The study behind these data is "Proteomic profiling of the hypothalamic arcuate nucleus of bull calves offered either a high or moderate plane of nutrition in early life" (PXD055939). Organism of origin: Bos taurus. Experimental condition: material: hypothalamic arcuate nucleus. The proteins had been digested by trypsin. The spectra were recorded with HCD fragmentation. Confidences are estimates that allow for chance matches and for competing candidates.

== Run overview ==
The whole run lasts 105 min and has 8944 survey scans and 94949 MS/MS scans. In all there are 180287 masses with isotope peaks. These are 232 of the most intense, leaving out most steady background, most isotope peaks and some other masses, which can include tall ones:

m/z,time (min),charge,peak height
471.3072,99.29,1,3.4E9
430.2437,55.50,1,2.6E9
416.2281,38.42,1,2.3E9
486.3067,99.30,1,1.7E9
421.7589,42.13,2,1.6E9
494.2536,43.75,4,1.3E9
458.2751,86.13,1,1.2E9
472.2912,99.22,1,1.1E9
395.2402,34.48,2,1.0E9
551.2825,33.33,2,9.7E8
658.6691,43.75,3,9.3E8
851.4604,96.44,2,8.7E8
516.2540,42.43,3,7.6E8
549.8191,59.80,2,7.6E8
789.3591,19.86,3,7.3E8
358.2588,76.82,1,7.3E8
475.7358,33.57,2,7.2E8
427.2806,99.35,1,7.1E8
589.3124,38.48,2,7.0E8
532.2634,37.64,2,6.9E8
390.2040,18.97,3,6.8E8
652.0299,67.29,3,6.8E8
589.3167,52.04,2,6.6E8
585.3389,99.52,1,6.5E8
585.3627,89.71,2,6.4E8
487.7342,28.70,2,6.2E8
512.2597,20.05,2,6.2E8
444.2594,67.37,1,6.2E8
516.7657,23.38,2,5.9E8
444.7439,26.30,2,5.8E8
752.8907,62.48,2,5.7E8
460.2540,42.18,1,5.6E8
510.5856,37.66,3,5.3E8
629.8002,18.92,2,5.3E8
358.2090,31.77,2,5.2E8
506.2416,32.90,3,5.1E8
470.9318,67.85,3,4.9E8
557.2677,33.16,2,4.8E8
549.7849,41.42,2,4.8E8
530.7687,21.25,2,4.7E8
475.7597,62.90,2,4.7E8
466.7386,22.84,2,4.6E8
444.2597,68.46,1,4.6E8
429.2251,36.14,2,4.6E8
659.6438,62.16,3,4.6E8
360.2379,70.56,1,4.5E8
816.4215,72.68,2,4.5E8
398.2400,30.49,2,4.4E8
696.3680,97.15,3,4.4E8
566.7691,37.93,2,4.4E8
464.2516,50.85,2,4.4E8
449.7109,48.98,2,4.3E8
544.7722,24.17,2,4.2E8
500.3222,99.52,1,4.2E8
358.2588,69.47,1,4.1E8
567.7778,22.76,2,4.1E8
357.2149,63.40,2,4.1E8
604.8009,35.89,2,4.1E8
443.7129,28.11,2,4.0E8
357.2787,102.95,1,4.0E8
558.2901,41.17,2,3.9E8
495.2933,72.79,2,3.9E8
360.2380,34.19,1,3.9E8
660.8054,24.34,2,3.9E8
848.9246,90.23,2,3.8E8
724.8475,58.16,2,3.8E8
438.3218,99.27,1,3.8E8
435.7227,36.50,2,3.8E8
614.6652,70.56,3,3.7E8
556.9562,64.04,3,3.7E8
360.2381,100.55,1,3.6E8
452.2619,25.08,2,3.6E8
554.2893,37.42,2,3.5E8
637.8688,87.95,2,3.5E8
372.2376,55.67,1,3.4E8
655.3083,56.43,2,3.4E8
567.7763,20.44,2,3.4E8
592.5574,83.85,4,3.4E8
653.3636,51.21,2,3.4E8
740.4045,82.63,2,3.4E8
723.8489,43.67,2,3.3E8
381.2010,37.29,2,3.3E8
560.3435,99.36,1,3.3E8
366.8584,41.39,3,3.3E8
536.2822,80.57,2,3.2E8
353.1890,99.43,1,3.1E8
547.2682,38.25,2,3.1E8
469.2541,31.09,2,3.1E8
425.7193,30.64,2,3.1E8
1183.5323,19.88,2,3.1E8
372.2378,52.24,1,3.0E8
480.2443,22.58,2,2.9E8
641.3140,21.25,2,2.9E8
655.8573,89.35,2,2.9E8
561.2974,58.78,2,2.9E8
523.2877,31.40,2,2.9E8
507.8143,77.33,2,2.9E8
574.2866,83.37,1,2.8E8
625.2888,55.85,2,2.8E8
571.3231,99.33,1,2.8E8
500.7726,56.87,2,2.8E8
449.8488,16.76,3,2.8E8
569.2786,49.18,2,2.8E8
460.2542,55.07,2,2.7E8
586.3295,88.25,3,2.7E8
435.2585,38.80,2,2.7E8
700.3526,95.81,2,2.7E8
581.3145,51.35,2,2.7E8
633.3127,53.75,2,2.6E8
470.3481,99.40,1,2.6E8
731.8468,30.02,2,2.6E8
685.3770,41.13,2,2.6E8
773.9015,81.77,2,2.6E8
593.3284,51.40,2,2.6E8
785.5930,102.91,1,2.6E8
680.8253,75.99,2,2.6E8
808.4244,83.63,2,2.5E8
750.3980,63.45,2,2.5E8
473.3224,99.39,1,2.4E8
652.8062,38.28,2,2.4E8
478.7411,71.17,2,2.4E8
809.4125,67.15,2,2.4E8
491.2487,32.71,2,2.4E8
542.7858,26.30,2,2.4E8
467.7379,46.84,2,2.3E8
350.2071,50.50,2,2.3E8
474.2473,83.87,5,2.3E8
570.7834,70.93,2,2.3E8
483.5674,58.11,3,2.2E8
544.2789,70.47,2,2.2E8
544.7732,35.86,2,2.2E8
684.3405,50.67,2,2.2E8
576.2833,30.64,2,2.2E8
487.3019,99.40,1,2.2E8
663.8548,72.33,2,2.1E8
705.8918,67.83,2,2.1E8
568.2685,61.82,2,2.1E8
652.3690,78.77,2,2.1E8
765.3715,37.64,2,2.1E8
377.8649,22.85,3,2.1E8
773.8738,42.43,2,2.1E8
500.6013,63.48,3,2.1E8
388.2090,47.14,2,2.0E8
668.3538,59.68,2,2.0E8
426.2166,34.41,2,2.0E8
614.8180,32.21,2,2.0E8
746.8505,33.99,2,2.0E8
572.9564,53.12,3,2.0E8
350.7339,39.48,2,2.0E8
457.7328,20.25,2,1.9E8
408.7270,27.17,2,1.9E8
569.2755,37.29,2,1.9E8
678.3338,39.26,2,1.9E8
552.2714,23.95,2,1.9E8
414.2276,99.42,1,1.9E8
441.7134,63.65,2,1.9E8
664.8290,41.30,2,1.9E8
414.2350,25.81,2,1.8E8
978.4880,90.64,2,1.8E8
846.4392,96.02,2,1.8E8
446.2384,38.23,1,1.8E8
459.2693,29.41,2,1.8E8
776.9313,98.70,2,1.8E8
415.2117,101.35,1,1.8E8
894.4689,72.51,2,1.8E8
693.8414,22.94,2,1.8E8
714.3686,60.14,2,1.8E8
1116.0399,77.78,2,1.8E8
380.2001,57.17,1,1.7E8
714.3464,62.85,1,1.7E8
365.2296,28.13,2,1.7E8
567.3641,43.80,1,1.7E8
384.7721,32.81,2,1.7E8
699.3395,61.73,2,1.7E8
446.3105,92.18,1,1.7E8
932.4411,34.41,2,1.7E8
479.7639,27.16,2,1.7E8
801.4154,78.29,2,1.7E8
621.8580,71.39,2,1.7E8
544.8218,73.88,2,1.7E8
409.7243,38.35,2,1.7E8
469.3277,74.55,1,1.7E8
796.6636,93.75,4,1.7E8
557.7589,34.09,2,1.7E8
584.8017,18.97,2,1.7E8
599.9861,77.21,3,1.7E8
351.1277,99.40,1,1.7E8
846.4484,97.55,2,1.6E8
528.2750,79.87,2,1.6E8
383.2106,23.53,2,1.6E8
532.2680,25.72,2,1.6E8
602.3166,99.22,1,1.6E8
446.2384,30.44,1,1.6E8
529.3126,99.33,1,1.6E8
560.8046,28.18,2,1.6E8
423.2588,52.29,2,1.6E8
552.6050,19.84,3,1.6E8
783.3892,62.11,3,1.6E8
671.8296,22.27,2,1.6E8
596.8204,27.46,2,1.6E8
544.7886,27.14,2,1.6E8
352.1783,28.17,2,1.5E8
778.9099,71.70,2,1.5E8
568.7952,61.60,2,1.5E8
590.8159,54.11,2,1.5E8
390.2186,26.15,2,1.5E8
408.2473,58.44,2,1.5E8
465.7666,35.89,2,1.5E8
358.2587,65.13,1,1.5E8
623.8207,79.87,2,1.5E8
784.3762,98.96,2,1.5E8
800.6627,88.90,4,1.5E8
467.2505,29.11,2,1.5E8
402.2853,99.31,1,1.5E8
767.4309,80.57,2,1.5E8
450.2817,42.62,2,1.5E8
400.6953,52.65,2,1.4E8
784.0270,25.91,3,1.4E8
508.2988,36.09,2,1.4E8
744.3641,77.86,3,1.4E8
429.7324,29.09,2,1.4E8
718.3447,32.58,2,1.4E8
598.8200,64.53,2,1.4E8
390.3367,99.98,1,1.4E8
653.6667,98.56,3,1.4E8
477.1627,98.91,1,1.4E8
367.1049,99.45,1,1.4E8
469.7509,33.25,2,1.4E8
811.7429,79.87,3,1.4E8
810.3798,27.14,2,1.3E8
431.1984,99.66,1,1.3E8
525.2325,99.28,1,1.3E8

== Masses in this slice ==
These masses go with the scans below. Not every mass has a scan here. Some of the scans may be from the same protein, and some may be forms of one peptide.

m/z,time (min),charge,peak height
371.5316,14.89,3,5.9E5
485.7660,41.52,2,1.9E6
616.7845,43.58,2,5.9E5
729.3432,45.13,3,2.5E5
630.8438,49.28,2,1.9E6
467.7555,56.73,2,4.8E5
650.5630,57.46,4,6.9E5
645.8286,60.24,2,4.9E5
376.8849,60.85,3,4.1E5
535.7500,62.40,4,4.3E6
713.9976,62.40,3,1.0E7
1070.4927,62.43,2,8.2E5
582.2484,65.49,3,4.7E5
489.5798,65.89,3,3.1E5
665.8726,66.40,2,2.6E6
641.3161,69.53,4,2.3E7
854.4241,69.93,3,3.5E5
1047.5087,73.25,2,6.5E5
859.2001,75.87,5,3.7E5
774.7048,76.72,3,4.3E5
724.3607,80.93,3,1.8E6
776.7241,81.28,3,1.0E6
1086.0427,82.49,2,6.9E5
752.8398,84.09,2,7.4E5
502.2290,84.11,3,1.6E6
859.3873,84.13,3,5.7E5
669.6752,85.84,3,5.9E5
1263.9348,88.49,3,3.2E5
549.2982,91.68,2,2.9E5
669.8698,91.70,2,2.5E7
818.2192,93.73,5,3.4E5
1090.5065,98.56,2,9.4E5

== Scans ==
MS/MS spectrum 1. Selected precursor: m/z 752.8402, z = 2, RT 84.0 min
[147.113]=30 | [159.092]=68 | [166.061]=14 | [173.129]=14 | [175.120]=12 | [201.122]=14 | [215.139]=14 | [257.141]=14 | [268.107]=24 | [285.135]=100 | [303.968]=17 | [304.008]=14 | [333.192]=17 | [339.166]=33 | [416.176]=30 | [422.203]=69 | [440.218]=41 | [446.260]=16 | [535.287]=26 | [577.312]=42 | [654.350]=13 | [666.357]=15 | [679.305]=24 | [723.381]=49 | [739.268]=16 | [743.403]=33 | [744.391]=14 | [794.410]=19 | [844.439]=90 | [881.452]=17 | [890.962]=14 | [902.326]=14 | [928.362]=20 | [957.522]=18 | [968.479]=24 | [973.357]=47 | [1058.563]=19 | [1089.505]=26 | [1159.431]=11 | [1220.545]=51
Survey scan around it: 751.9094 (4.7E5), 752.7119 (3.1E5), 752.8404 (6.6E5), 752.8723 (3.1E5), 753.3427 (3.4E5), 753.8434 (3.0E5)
Peptide: FHMYEGYPFWK
Estimated probability: 0.99
Identified fragments: y1 147.113, y2 333.192, y4 577.312, y8 1089.505, y9 1220.545, y10(2+) 679.305, b2 285.135, b3 416.176, b7 928.362, a2 257.141, immonium W 159.092

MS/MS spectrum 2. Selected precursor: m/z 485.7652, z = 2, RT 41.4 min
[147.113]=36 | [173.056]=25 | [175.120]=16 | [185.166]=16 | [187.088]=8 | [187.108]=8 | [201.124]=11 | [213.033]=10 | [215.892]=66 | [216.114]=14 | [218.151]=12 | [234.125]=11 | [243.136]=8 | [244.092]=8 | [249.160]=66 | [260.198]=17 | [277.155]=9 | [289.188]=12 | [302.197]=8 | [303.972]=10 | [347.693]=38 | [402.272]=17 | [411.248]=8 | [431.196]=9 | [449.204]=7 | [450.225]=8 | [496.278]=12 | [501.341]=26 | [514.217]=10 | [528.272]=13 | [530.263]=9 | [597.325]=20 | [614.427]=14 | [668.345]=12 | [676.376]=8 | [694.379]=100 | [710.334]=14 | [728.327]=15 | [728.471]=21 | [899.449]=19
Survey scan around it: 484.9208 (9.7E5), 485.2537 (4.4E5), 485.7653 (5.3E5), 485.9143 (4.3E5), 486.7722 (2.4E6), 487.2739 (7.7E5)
Peptide: LYPTYSVK
Estimated probability: 0.95
Identified fragments: y1 147.113, y4 496.278, y5 597.325, y6 694.379, y6(2+) 347.693, b2 277.155, a2 249.160, internal PTYS 449.204

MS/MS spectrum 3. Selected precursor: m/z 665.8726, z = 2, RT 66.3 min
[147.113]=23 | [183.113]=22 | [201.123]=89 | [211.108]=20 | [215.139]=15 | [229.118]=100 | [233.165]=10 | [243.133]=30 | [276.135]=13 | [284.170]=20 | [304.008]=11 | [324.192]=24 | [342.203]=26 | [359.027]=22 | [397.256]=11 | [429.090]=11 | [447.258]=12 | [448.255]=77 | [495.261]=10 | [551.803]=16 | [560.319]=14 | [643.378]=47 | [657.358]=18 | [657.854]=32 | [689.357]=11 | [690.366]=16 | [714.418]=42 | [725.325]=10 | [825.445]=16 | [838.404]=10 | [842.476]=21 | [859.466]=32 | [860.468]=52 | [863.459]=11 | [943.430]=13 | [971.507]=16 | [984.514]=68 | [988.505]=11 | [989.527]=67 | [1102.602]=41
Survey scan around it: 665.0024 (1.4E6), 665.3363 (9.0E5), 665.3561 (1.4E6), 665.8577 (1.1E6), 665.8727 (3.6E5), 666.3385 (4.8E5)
Peptide: EVIFQAPVSGVGK
Estimated probability: 0.99
Identified fragments: y1 147.113, y5 447.258, y7 643.378, y8 714.418, y9 842.476, y10 989.527, b2 229.118, b3 342.203, b9 971.507, y9-NH3 825.445, b2-H2O 211.108, b3-H2O 324.192, a2 201.123, parent-NH3(2+) 657.358, internal FQ 276.135
Likely co-fragmented peptide: EVLEGLEYLHK, 2+, precursor 665.36. Ions: y2 284.170, y3 397.256, y4 560.319, y7 859.466, y8 988.505

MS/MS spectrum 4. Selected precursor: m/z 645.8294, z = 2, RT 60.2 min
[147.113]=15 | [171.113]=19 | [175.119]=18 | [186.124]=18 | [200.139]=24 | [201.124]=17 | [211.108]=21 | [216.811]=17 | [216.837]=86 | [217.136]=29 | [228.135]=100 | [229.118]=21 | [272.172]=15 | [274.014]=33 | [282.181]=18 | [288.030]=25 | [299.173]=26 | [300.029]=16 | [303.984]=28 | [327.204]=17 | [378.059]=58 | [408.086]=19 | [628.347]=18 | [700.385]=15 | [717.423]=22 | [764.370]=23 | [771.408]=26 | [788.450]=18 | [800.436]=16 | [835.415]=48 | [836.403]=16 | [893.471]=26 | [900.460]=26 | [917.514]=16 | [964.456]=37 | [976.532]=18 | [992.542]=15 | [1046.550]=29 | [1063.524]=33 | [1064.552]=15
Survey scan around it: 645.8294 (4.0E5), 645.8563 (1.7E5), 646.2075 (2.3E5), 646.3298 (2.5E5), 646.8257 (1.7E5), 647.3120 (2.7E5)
Peptide: LNVEAANWM(+15.99)VK
Estimated probability: 0.99
Identified fragments: y1 147.113, y6 764.370, y7 835.415, y8 964.456, y9 1063.524, b2 228.135, b3 327.204, y8-CH4SO 900.460, b2-NH3 211.108, a2 200.139

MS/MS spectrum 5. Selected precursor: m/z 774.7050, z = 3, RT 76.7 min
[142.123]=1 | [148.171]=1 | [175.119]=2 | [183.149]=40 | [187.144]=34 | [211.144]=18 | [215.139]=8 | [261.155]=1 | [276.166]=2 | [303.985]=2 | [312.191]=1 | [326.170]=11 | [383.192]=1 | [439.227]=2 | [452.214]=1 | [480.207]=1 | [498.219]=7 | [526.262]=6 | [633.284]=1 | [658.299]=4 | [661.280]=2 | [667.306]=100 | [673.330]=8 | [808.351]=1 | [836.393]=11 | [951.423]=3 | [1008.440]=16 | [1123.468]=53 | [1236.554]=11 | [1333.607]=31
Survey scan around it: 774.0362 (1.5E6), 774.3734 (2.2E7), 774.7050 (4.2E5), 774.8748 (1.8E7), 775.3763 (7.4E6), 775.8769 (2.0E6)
Peptide: no peptide assigned
Seems to contain ions of: TIPIDGDYFSYTR, 2+, precursor 774.37. Ions: y1 175.119, b2 215.139, y2 276.166, b3 312.191, y3 439.227, y4 526.262, y5 673.330, y6 836.393, y7 951.423, y8 1008.440, y9 1123.468, y10 1236.554, y11 1333.607

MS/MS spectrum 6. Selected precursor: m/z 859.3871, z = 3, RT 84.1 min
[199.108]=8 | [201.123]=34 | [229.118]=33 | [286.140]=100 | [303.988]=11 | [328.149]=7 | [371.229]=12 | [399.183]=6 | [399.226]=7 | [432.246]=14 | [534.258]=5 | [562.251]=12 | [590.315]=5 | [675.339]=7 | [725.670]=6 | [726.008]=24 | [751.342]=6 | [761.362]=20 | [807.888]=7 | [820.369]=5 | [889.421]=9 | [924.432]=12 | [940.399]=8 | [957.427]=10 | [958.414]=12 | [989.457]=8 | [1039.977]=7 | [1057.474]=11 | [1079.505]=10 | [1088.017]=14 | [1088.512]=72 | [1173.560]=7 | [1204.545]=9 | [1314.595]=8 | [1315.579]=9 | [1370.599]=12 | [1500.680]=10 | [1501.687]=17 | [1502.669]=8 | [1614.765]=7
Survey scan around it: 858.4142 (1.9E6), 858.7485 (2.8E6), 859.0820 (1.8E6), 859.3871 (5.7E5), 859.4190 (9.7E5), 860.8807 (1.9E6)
Peptide: HQDAYQAGSVFPDSFYPSIC(+57.02)ER at M+2
Estimated probability: 0.60
Identified fragments: y6 761.362, y7 924.432, y11 1370.599, b9 958.414, b10 1057.474, b11 1204.545, y19-H2O(2+) 1088.512, b9-H2O 940.399

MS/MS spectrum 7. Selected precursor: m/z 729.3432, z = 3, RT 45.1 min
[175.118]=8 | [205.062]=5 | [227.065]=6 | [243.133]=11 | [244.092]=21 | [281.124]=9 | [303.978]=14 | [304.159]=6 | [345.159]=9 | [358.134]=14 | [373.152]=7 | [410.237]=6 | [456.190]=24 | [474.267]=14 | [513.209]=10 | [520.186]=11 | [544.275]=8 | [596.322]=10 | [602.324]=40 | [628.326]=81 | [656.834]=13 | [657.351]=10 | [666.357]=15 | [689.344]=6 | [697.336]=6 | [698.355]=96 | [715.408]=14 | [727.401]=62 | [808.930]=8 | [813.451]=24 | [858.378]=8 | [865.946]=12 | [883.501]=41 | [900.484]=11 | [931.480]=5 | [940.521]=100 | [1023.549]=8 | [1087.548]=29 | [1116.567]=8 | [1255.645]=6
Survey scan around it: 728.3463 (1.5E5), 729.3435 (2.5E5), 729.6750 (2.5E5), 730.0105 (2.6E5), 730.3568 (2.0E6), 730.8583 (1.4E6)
Peptide: no confident match

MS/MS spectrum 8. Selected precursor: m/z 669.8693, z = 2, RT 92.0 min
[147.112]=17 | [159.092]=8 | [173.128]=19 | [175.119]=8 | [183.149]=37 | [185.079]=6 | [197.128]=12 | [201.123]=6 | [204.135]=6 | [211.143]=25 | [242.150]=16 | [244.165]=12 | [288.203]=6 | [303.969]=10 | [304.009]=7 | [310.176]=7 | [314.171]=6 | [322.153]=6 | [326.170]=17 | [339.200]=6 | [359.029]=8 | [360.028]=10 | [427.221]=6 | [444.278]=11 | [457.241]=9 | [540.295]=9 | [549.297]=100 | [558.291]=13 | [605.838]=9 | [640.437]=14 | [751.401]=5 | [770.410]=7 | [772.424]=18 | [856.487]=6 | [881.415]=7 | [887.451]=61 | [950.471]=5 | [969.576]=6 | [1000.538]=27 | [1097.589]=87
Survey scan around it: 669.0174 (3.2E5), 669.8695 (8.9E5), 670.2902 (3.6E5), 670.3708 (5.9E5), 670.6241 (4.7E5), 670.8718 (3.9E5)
Peptide: GALPLDTITFYK
Estimated probability: 0.99
Identified fragments: y1 147.112, y2 310.176, y3 457.241, y4 558.291, y6 772.424, y7 887.451, y8 1000.538, y9 1097.589, y9(2+) 549.297, y10(2+) 605.838, b3 242.150, b4 339.200, y9-H2O(2+) 540.295, internal LP-CO 183.149, internal LP 211.143, internal PLD 326.170, internal PLDT 427.221

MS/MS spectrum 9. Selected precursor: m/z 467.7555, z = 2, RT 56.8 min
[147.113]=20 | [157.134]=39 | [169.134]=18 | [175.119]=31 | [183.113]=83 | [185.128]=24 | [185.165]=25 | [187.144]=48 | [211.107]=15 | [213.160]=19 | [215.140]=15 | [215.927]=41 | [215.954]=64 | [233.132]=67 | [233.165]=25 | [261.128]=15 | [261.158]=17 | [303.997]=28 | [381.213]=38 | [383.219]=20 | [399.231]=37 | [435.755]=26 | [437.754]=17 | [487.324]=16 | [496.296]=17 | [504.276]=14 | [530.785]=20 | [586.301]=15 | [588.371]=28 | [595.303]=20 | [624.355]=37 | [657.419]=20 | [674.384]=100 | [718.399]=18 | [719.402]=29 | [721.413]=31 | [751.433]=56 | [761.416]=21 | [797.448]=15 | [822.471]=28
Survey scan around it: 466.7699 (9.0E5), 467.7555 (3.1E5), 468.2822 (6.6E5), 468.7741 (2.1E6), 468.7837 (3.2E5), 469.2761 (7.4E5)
Peptide: M(+15.99)IGLESLR
Estimated probability: 0.90
Identified fragments: y1 175.119, y4 504.276, y6 674.384, b2 261.128, a2 233.132, parent-CH4SO(2+) 435.755
Likely co-fragmented peptide: LAYTLLNK, 2+, precursor 468.28. Ions: y1 147.113, b2 185.128, y2 261.158, y4 487.324, y5 588.371, y6 751.433, y7 822.471

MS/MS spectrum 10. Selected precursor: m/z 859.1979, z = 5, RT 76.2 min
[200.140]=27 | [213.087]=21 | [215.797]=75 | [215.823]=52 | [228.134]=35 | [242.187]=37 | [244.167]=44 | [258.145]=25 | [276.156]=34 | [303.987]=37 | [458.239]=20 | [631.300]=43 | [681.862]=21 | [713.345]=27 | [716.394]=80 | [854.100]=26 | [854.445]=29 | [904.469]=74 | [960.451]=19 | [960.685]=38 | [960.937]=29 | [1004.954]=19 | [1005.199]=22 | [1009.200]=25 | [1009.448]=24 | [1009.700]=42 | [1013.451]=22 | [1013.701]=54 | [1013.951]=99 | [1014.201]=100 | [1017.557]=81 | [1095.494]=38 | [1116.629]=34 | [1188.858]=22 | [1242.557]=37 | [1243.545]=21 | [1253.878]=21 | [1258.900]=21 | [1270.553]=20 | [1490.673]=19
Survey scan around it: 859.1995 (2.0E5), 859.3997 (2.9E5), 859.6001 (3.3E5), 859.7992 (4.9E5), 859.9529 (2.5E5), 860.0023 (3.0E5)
Peptide: no peptide assigned

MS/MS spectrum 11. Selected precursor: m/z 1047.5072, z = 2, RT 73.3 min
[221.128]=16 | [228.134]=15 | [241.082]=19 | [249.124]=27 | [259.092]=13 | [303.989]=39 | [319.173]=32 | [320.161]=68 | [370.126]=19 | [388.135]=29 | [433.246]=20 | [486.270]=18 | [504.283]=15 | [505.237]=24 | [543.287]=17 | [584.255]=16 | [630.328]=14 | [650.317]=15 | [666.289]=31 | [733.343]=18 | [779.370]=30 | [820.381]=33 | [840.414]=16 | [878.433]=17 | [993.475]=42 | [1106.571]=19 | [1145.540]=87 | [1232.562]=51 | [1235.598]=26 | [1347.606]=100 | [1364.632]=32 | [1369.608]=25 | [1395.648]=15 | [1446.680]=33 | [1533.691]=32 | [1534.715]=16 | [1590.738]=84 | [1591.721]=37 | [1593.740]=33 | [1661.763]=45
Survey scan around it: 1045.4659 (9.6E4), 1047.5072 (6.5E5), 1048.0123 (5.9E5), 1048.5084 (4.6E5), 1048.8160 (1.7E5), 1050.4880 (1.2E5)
Peptide: TFALAGSVDSPEVSEVADSGR
Estimated probability: 0.99
Identified fragments: y3 319.173, y5 505.237, y7 733.343, y8 820.381, y11 1145.540, y12 1232.562, y13 1347.606, y14 1446.680, y15 1533.691, y16 1590.738, y17 1661.763, b2 249.124, b3 320.161, b4 433.246, b5 504.283, b5-H2O 486.270, b6-H2O 543.287, b7-H2O 630.328, a2 221.128

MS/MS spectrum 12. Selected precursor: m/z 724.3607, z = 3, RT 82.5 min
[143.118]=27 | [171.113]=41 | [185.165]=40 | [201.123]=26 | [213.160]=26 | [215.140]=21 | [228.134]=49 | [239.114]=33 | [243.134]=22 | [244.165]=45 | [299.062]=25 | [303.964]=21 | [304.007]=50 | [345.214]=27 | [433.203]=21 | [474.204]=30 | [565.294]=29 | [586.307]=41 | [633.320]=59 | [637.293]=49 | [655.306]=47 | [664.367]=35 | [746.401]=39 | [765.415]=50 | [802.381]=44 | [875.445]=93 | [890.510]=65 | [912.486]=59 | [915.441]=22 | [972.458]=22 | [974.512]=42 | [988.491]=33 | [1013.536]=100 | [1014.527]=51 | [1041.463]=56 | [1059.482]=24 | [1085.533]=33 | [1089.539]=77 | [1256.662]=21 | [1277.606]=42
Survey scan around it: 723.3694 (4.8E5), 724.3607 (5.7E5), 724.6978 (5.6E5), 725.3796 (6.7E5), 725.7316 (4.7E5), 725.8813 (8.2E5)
Peptide: VLFPAGTEAEAPSVSEPGAWR
Estimated probability: 0.90
Close rivals: THSVETPYGSVTFTVYGTPK, 0.05
Another sequence also explains some of the peaks.
Identified fragments (first sequence): y5 586.307, y7 802.381, y10 1085.533, b2 213.160, a2 185.165
Likely co-fragmented peptide: VAGMDVELTVEER, 2+, precursor 724.36. Ions: b2 171.113, b3 228.134, y3 433.203, y5 633.320, y6 746.401, y7 875.445, y8 974.512, y9 1089.539, y11 1277.606

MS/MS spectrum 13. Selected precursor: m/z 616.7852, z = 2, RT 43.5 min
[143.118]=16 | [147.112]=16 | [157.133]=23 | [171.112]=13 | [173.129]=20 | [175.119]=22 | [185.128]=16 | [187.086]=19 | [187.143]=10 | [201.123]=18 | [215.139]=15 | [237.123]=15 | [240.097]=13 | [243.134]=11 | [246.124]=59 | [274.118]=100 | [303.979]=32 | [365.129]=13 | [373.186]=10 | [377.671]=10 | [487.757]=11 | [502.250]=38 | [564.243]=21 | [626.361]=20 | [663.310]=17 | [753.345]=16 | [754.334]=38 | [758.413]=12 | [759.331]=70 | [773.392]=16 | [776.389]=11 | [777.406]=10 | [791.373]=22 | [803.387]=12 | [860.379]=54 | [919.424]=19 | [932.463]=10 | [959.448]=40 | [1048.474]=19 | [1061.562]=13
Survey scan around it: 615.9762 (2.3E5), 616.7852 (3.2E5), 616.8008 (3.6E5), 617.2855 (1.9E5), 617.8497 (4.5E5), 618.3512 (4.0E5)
Peptide: SWVTPC(+57.02)PEEK
Estimated probability: 0.99
Identified fragments: y1 147.112, y4 502.250, y6 759.331, y7 860.379, y8 959.448, b2 274.118, b3 373.186, a2 246.124, internal VT-CO 173.129, internal VT 201.123
Likely co-fragmented peptide: ALEQQVEEMR, 2+, precursor 616.80. Ions: y1 175.119, b2 185.128, y4 564.243, y5 663.310, y6 791.373, y7 919.424, y8 1048.474

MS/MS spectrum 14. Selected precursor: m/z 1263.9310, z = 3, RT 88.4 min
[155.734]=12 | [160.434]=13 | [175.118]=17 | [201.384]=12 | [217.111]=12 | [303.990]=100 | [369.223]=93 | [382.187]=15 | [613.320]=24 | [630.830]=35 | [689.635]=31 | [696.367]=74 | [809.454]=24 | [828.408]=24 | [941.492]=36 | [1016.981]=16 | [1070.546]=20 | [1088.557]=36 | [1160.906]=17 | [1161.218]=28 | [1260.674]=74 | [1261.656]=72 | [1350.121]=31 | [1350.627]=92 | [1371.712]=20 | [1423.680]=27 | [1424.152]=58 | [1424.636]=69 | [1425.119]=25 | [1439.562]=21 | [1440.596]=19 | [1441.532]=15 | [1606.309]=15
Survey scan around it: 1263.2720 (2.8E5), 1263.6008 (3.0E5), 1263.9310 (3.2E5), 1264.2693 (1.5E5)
Peptide: QSPVSTEVIFPGPDAAC(+57.02)PEAGGTEEPGPAELPTEPPR at M+3
Estimated probability: 0.60
Identified fragments: y1 175.118, y3 369.223, y6 696.367, y7 809.454, y12(2+) 630.830, y27(2+) 1350.121, b8 828.408, b9 941.492, b10 1088.557, b10-H2O 1070.546, internal PVSTEV 613.320, y27(2+) 13C 1350.627

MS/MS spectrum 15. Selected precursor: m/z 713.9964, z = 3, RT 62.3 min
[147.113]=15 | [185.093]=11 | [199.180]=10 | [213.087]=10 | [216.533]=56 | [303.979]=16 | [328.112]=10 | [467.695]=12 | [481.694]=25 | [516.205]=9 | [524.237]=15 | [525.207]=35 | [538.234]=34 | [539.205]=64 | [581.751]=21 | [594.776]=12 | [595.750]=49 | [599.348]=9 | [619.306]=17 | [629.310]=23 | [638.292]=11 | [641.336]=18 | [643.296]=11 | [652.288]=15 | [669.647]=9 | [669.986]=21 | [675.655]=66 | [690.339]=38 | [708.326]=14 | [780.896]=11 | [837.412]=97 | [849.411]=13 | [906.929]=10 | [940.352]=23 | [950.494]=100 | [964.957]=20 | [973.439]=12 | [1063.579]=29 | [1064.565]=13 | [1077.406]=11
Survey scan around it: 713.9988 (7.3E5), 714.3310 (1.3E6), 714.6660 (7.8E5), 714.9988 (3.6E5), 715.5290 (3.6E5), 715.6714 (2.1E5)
Peptide: DPDDHTVC(+57.02)HLLFANQTEK
Estimated probability: 0.99
Identified fragments: y1 147.113, y5 619.306, y6 690.339, y7 837.412, y8 950.494, y9 1063.579, y13(2+) 780.896, y14(2+) 849.411, y15(2+) 906.929, y17(3+) 675.655, b2 213.087, b3 328.112, b8 940.352, b9 1077.406, b9(2+) 539.205, b10(2+) 595.750, b11(2+) 652.288, b11-H2O(2+) 643.296, a2 185.093, parent-NH3(3+) 708.326

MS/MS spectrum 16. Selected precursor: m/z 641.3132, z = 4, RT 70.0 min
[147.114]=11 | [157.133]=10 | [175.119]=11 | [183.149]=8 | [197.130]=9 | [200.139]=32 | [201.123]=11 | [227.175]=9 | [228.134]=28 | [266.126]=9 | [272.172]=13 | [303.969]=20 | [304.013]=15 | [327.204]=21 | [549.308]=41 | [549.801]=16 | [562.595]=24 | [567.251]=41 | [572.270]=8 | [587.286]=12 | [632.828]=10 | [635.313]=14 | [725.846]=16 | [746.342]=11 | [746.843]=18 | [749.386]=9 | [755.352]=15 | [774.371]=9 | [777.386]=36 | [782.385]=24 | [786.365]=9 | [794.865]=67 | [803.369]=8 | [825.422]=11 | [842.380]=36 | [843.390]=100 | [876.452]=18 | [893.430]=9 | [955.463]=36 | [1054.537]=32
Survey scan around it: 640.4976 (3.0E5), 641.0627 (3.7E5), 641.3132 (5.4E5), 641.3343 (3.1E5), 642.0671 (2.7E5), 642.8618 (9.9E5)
Peptide: HQATEPIVPPPLEFSDSESSTHR at M+1
Estimated probability: 0.90
Identified fragments: y1 175.119, y5 587.286, y7 803.369, y13(2+) 746.342, y14(2+) 794.865, y15(2+) 843.390, y15(3+) 562.595, b2 266.126, b5 567.251, b7 777.386, b8 876.452, y14-NH3(2+) 786.365, internal VP 197.130, y13(2+) 13C 746.843

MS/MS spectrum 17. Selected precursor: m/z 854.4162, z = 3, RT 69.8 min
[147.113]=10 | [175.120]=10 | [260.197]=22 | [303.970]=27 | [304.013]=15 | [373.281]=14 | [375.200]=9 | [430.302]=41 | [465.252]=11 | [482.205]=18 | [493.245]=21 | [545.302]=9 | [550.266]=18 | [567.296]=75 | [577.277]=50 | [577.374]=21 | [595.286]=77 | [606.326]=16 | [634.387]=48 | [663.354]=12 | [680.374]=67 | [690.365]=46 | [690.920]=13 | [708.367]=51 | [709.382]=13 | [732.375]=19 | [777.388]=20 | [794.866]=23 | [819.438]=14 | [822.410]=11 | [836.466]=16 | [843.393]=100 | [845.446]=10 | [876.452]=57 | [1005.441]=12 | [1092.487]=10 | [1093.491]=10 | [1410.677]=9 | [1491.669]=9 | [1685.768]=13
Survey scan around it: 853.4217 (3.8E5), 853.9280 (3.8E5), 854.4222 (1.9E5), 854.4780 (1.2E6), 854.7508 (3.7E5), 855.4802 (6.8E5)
Peptide: HQATEPIVPPPLEFSDSESSTHR
Estimated probability: 0.90
Identified fragments: y1 175.120, y9 1005.441, y13 1491.669, y14(2+) 794.866, y15 1685.768, y15(2+) 843.393, b7 777.388, b8 876.452, b15(2+) 822.410

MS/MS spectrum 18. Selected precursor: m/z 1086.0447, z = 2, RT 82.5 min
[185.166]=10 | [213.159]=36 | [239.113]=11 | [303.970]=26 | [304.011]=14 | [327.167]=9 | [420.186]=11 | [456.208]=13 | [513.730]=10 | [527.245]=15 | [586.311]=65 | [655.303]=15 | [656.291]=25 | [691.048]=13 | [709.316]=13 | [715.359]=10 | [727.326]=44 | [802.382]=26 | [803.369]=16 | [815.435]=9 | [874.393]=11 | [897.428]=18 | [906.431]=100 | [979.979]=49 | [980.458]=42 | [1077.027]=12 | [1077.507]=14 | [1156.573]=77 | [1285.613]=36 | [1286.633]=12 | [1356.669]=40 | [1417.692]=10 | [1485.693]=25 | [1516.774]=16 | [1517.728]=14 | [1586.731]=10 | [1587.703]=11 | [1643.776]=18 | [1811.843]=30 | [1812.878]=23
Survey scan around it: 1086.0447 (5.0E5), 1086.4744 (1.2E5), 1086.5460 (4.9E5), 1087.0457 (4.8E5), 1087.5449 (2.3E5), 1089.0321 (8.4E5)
The same neutral mass as scan 12, at another charge and at about the same time. Shared peaks include that scan's b2, y5 and y7.
Peptide: VLFPAGTEAEAPSVSEPGAWR
Estimated probability: 0.99
Identified fragments: y5 586.311, y6 715.359, y7 802.382, y11 1156.573, y12 1285.613, y13 1356.669, y14 1485.693, y15 1586.731, y16 1643.776, y18 1811.843, y18(2+) 906.431, y19(2+) 979.979, b2 213.159, b8 815.435, y18-H2O(2+) 897.428, a2 185.166, parent-H2O(2+) 1077.027, internal PAGT 327.167, internal PAGTE 456.208, internal PAGTEA 527.245

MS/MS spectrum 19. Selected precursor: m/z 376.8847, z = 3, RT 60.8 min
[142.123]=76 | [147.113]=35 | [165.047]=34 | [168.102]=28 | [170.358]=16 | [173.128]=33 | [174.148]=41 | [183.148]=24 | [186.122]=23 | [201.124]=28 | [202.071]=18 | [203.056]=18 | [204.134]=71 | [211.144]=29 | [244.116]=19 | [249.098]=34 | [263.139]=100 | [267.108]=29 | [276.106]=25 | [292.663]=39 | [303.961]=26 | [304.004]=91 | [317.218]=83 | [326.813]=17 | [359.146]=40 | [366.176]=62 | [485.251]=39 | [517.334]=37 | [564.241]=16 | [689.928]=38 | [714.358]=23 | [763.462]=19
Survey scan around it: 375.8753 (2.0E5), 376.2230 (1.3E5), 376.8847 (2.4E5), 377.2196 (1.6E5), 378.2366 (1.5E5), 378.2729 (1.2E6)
Peptide: VEHFVSILGK
Estimated probability: 0.99
Identified fragments: y1 147.113, y2 204.134, y3 317.218, y5 517.334, b3 366.176, y2-H2O 186.122, a2 201.124

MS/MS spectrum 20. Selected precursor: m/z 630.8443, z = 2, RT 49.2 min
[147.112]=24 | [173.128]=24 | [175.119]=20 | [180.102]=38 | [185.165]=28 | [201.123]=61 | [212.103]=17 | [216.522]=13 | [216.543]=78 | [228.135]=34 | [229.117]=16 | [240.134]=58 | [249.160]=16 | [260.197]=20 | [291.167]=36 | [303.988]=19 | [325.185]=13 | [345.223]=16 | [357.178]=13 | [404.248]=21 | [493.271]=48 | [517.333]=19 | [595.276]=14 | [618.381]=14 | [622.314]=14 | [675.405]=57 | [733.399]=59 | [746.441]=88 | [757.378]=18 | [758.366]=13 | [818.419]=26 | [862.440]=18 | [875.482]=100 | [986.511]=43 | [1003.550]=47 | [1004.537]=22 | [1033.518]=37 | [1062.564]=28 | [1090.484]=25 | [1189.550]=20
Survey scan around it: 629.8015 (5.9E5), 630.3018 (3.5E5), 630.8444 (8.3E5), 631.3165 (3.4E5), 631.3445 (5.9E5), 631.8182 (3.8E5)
Peptide: GTVQEAGTLLGSK
Estimated probability: 0.99
Identified fragments: y1 147.112, y3 291.167, y4 404.248, y5 517.333, y6 618.381, y7 675.405, y8 746.441, y9 875.482, y10 1003.550, y10-NH3 986.511, y10-H2O(2+) 493.271, b3-H2O 240.134, internal TV-CO 173.128, internal TV 201.123, internal VQ 228.135, internal VQE 357.178
Likely co-fragmented peptide: AQSLEPYGAGLR, 2+, precursor 631.33. Ions: y1 175.119, y3 345.223, y7 733.399, y8 862.440, y10 1062.564

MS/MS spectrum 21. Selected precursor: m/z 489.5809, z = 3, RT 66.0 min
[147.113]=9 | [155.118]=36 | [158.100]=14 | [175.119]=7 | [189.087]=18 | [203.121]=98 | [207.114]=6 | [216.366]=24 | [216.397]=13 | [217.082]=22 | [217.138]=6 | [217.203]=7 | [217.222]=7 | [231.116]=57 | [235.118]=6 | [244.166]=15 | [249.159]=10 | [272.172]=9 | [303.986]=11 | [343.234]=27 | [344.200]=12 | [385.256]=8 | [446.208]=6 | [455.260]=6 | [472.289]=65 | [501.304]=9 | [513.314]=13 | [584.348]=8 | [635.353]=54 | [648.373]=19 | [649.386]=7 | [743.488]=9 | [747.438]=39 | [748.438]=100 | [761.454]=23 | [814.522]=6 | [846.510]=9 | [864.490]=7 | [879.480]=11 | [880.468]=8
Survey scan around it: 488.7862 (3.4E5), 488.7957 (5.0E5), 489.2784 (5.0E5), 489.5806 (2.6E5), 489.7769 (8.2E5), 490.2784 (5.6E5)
Peptide: AAYTAFEEAQLPR
Estimated probability: 0.90
Identified fragments: y1 175.119, y2 272.172, y3 385.256, y4 513.314, y5 584.348

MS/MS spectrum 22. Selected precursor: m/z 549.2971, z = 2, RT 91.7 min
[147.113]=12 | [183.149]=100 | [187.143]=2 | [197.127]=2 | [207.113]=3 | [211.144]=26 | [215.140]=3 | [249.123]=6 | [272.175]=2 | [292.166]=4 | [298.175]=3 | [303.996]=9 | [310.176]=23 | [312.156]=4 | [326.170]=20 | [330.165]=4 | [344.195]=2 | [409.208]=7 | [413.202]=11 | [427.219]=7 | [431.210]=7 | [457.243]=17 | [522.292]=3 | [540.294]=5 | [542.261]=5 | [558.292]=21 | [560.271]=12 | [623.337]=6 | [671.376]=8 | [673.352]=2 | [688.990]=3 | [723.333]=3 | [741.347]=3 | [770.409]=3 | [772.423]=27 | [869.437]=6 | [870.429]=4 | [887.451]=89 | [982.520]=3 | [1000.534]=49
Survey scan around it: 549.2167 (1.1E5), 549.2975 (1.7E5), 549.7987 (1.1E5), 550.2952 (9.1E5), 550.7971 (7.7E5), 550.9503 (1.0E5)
Relative to scan 8, the neutral mass is about 241.14 Da lighter. The two peak together, so the shorter may have broken off the longer in the ion source. Shared peaks include that scan's y1, y2, y3, y4, y6, y7 and y8.
Peptide: PLDTITFYK
Estimated probability: 0.99
Identified fragments: y1 147.113, y2 310.176, y3 457.243, y4 558.292, y5 671.376, y6 772.423, y7 887.451, y8 1000.534, b2 211.144, b3 326.170, b4 427.219, y2-H2O 292.166, y7-H2O 869.437, y7-NH3 870.429, y8-H2O 982.520, b4-H2O 409.208, b5-H2O 522.292, b6-H2O 623.337, b7-H2O 770.409, a2 183.149, a3 298.175, internal TI-CO 187.143, internal TI-H2O 197.127, internal TI 215.140, internal TF 249.123, internal LDT-H2O 312.156, internal LDT 330.165

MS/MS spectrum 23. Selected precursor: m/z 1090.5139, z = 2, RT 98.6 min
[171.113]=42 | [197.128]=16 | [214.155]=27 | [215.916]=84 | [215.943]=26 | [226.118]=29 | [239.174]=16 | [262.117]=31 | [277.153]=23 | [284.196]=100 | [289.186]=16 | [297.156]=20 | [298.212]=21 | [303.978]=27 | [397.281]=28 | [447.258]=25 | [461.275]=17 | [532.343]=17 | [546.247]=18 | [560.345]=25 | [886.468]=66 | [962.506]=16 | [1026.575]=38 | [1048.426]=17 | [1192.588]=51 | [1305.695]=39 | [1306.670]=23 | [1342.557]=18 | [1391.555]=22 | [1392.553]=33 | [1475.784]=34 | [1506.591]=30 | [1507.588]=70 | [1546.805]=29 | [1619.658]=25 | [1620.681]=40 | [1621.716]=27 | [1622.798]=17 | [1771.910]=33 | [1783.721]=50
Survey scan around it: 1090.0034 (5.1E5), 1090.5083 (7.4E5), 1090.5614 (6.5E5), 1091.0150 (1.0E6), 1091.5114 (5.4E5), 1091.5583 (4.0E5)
Peptide: VALLYLDSQEEENEGHWF at M+1
Estimated probability: 0.90
Identified fragments: y4 546.247, y11 1391.555, y12 1506.591, y13 1619.658, b2 171.113, b3 284.196, b4 397.281, b5 560.345, internal ALL 298.212, internal ALLY 461.275, y11 13C 1392.553, y12 13C 1507.588

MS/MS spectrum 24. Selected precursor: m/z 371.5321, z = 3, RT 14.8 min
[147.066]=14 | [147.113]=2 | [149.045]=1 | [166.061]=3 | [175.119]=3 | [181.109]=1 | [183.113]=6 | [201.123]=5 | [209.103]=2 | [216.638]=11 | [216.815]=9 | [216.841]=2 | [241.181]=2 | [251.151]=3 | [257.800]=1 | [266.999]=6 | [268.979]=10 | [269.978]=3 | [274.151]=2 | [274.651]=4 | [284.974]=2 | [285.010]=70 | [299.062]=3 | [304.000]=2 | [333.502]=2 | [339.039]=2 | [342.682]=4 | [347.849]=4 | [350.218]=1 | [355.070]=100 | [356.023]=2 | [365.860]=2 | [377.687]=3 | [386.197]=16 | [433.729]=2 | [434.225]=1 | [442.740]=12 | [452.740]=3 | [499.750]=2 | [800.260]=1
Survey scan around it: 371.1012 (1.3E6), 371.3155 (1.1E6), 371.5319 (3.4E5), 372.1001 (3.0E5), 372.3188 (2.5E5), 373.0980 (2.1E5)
Peptide: EVISHDTRR
Estimated probability: 0.99
Identified fragments: y1 175.119, y3(2+) 216.638, y4(2+) 274.151, y5(2+) 342.682, y6(2+) 386.197, y6(3+) 257.800, y7(2+) 442.740, y6-NH3(2+) 377.687, y7-H2O(2+) 433.729, y7-NH3(2+) 434.225, a2 201.123, parent-NH3(3+) 365.860

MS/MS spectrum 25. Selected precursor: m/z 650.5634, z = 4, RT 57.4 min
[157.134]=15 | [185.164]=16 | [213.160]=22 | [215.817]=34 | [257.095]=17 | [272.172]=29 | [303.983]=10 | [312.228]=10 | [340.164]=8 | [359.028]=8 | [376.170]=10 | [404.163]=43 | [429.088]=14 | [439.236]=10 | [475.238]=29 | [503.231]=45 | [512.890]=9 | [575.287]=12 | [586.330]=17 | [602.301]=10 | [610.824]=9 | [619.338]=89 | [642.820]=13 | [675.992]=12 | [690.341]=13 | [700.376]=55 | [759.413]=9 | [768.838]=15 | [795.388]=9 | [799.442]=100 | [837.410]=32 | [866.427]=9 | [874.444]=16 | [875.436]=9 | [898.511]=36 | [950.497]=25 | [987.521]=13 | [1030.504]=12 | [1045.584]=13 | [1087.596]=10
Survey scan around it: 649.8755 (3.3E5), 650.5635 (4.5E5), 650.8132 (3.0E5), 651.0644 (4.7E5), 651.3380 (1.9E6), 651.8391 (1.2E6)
Compared with scan 15, the neutral mass is about 459.26 Da heavier. Shared peaks include scan 15's y6, y7 and y8. Shifted by that mass, divided by the ion's charge: scan 15's b9(2+) to 768.838 (b13(2+) here).
Peptide: AIM(+15.99)KDPDDHTVC(+57.02)HLLFANQTEK
Estimated probability: 0.60
Identified fragments: y6 690.341, y7 837.410, y8 950.497, b5 575.287, b13(2+) 768.838, b13(3+) 512.890, a2 157.134

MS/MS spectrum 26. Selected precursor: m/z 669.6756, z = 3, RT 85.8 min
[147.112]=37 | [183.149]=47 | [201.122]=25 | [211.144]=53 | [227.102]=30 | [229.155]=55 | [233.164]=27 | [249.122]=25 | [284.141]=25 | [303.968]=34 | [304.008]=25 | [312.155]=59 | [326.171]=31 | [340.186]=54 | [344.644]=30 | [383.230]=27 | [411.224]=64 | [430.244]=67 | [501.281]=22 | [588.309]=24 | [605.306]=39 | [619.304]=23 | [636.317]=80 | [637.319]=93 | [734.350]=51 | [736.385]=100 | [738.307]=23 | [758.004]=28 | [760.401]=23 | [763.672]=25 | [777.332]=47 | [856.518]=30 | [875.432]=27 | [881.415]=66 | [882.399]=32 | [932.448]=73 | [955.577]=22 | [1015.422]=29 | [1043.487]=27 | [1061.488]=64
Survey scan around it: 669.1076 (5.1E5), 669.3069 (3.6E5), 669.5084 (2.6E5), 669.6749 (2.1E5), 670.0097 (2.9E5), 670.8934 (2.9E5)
Peptide: PVDVPEVPLEGDTASAPWK
Estimated probability: 0.99
Identified fragments: y1 147.112, y3 430.244, y4 501.281, y5 588.309, y7 760.401, y8 875.432, y9 932.448, y10 1061.488, y12(2+) 636.317, b3 312.155, b4 411.224, b6 637.319, b7 736.385, y10-H2O 1043.487, b6-H2O 619.304, a4 383.230, internal PL-CO 183.149, internal PL 211.144, internal PE 227.102, internal PW 284.141, internal VPE 326.171, internal PLE 340.186

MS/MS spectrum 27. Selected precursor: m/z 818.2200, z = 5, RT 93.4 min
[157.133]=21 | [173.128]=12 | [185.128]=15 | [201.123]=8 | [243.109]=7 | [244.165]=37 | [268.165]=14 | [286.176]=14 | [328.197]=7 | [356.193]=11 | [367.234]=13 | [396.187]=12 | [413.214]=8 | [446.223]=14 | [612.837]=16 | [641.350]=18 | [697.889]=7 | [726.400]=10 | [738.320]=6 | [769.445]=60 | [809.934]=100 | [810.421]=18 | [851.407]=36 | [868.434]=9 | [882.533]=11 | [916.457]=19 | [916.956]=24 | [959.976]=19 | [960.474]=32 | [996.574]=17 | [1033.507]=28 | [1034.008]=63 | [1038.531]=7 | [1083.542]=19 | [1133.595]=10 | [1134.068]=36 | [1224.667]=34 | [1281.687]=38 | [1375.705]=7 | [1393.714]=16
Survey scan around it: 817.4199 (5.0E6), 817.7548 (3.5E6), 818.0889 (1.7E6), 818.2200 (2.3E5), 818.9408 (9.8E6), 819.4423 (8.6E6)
Peptide: not identified

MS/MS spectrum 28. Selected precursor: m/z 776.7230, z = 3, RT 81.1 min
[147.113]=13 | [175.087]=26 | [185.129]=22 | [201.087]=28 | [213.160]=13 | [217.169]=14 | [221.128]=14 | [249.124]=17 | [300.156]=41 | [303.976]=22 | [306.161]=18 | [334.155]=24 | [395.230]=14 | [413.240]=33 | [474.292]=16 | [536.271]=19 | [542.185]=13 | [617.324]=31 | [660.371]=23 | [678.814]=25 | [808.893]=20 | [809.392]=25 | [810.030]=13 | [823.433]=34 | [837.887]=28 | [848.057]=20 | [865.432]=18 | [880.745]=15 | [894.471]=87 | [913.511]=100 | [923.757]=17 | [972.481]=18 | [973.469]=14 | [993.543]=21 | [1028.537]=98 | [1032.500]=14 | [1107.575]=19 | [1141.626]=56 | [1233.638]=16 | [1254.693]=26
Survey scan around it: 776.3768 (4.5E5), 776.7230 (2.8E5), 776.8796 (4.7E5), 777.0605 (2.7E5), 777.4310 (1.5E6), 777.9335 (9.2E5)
Peptide: LAAEDVIFIGPDTHAIQAM(+15.99)GDK
Estimated probability: 0.90
Identified fragments: y1 147.113, y13(2+) 678.814, y15(2+) 808.893, y16(2+) 865.432, y18(2+) 972.481, b2 185.129, b16-H2O(2+) 823.433, y15(2+) 13C 809.392
Likely co-fragmented peptide: DTNNNVAYWDVLK, 2+, precursor 776.37. Ions: y4 474.292, y5 660.371, y7 894.471, y8 993.543

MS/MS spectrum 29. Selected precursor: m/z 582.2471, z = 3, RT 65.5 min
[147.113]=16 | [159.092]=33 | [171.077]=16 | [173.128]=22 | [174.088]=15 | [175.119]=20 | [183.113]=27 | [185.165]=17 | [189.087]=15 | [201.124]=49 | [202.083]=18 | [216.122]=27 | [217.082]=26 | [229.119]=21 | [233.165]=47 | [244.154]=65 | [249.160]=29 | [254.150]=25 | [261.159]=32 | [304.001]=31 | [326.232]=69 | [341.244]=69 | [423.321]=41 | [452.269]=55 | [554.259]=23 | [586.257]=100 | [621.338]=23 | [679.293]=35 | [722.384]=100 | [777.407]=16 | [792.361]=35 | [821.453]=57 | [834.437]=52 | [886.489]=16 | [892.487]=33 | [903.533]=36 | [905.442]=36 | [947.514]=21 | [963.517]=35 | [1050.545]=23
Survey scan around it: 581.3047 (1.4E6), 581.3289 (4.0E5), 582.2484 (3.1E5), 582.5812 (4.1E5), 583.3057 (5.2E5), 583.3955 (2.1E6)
Peptide: NSWGEPWGEHGWM(+15.99)R
Estimated probability: 0.90
Identified fragments: y1 175.119, y9(2+) 586.257, y11(2+) 679.293, b2 202.083, y9-CH4SO(2+) 554.259, a2 174.088, immonium W 159.092

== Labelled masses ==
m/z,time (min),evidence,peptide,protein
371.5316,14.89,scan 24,EVISHDTRR,CYB5R3
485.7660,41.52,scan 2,LYPTYSVK,GPLD1
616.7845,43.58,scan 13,SWVTPC(+57.02)PEEK,GPLD1
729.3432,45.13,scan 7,unknown,-
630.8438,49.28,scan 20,GTVQEAGTLLGSK,ANKMY2
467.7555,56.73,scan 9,M(+15.99)IGLESLR,LRRC8D
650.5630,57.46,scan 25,AIM(+15.99)KDPDDHTVC(+57.02)HLLFANQTEK (uncertain),"CYB5R3, if the peptide is right"
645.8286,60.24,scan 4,LNVEAANWM(+15.99)VK,GPLD1
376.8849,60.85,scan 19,VEHFVSILGK,LRRC8D
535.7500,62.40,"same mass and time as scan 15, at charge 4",DPDDHTVC(+57.02)HLLFANQTEK,CYB5R3
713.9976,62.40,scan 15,DPDDHTVC(+57.02)HLLFANQTEK,CYB5R3
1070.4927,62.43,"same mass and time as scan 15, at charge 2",DPDDHTVC(+57.02)HLLFANQTEK,CYB5R3
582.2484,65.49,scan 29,NSWGEPWGEHGWM(+15.99)R,CTSZ
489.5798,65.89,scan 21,AAYTAFEEAQLPR,CCDC124
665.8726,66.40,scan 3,EVIFQAPVSGVGK,SYNM
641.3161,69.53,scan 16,HQATEPIVPPPLEFSDSESSTHR at M+1,SYNM
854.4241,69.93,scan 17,HQATEPIVPPPLEFSDSESSTHR,SYNM
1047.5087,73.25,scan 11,TFALAGSVDSPEVSEVADSGR,SYNM
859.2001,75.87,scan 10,unknown,-
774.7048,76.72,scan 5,unknown,-
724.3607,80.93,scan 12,VLFPAGTEAEAPSVSEPGAWR,SYNM
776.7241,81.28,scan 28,LAAEDVIFIGPDTHAIQAM(+15.99)GDK,PCCA
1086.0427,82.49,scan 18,VLFPAGTEAEAPSVSEPGAWR,SYNM
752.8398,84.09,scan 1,FHMYEGYPFWK,PNP
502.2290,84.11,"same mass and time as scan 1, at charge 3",FHMYEGYPFWK,PNP
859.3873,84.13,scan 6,HQDAYQAGSVFPDSFYPSIC(+57.02)ER at M+2 (uncertain),"GPLD1, if the peptide is right"
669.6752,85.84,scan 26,PVDVPEVPLEGDTASAPWK,SYNM
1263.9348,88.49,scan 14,QSPVSTEVIFPGPDAAC(+57.02)PEAGGTEEPGPAELPTEPPR at M+3 (uncertain),"SYNM, if the peptide is right"
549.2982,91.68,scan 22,PLDTITFYK,ERP29
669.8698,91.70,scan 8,GALPLDTITFYK,ERP29
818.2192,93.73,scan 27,unknown,-
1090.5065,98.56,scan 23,VALLYLDSQEEENEGHWF at M+1,SYNM

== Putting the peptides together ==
- Scans 2, 4 and 13: 3 peptides of Phosphatidylinositol-glycan-specific phospholipase D (GPLD1, P80109). These scans cover residues 228-235, 561-571 and 776-785 of its 839 residues. Scan 6 may belong here too.
- Scans 3, 11, 12, 16, 17, 18, 23 and 26: 6 peptides of Synemin (SYNM, E1BIS6). These scans cover residues 959-977, 1287-1299, 1372-1394, 1475-1495, 1530-1550 and 1607-1624 of its 1624 residues. Scan 14 may belong here too.
- Scans 8 and 22: 2 peptides of Endoplasmic reticulum resident protein 29 (ERP29, P81623). These scans cover residues 34-45 of its 258 residues.
- Scans 9 and 19: 2 peptides of Volume-regulated anion channel subunit LRRC8D (LRRC8D, A4IFE5). These scans cover residues 193-202 and 578-585 of its 858 residues.
- Scans 15 and 24: 2 peptides of NADH-cytochrome b5 reductase 3 (CYB5R3, P07514). These scans cover residues 51-59 and 197-214 of its 301 residues. Scan 25 may belong here too.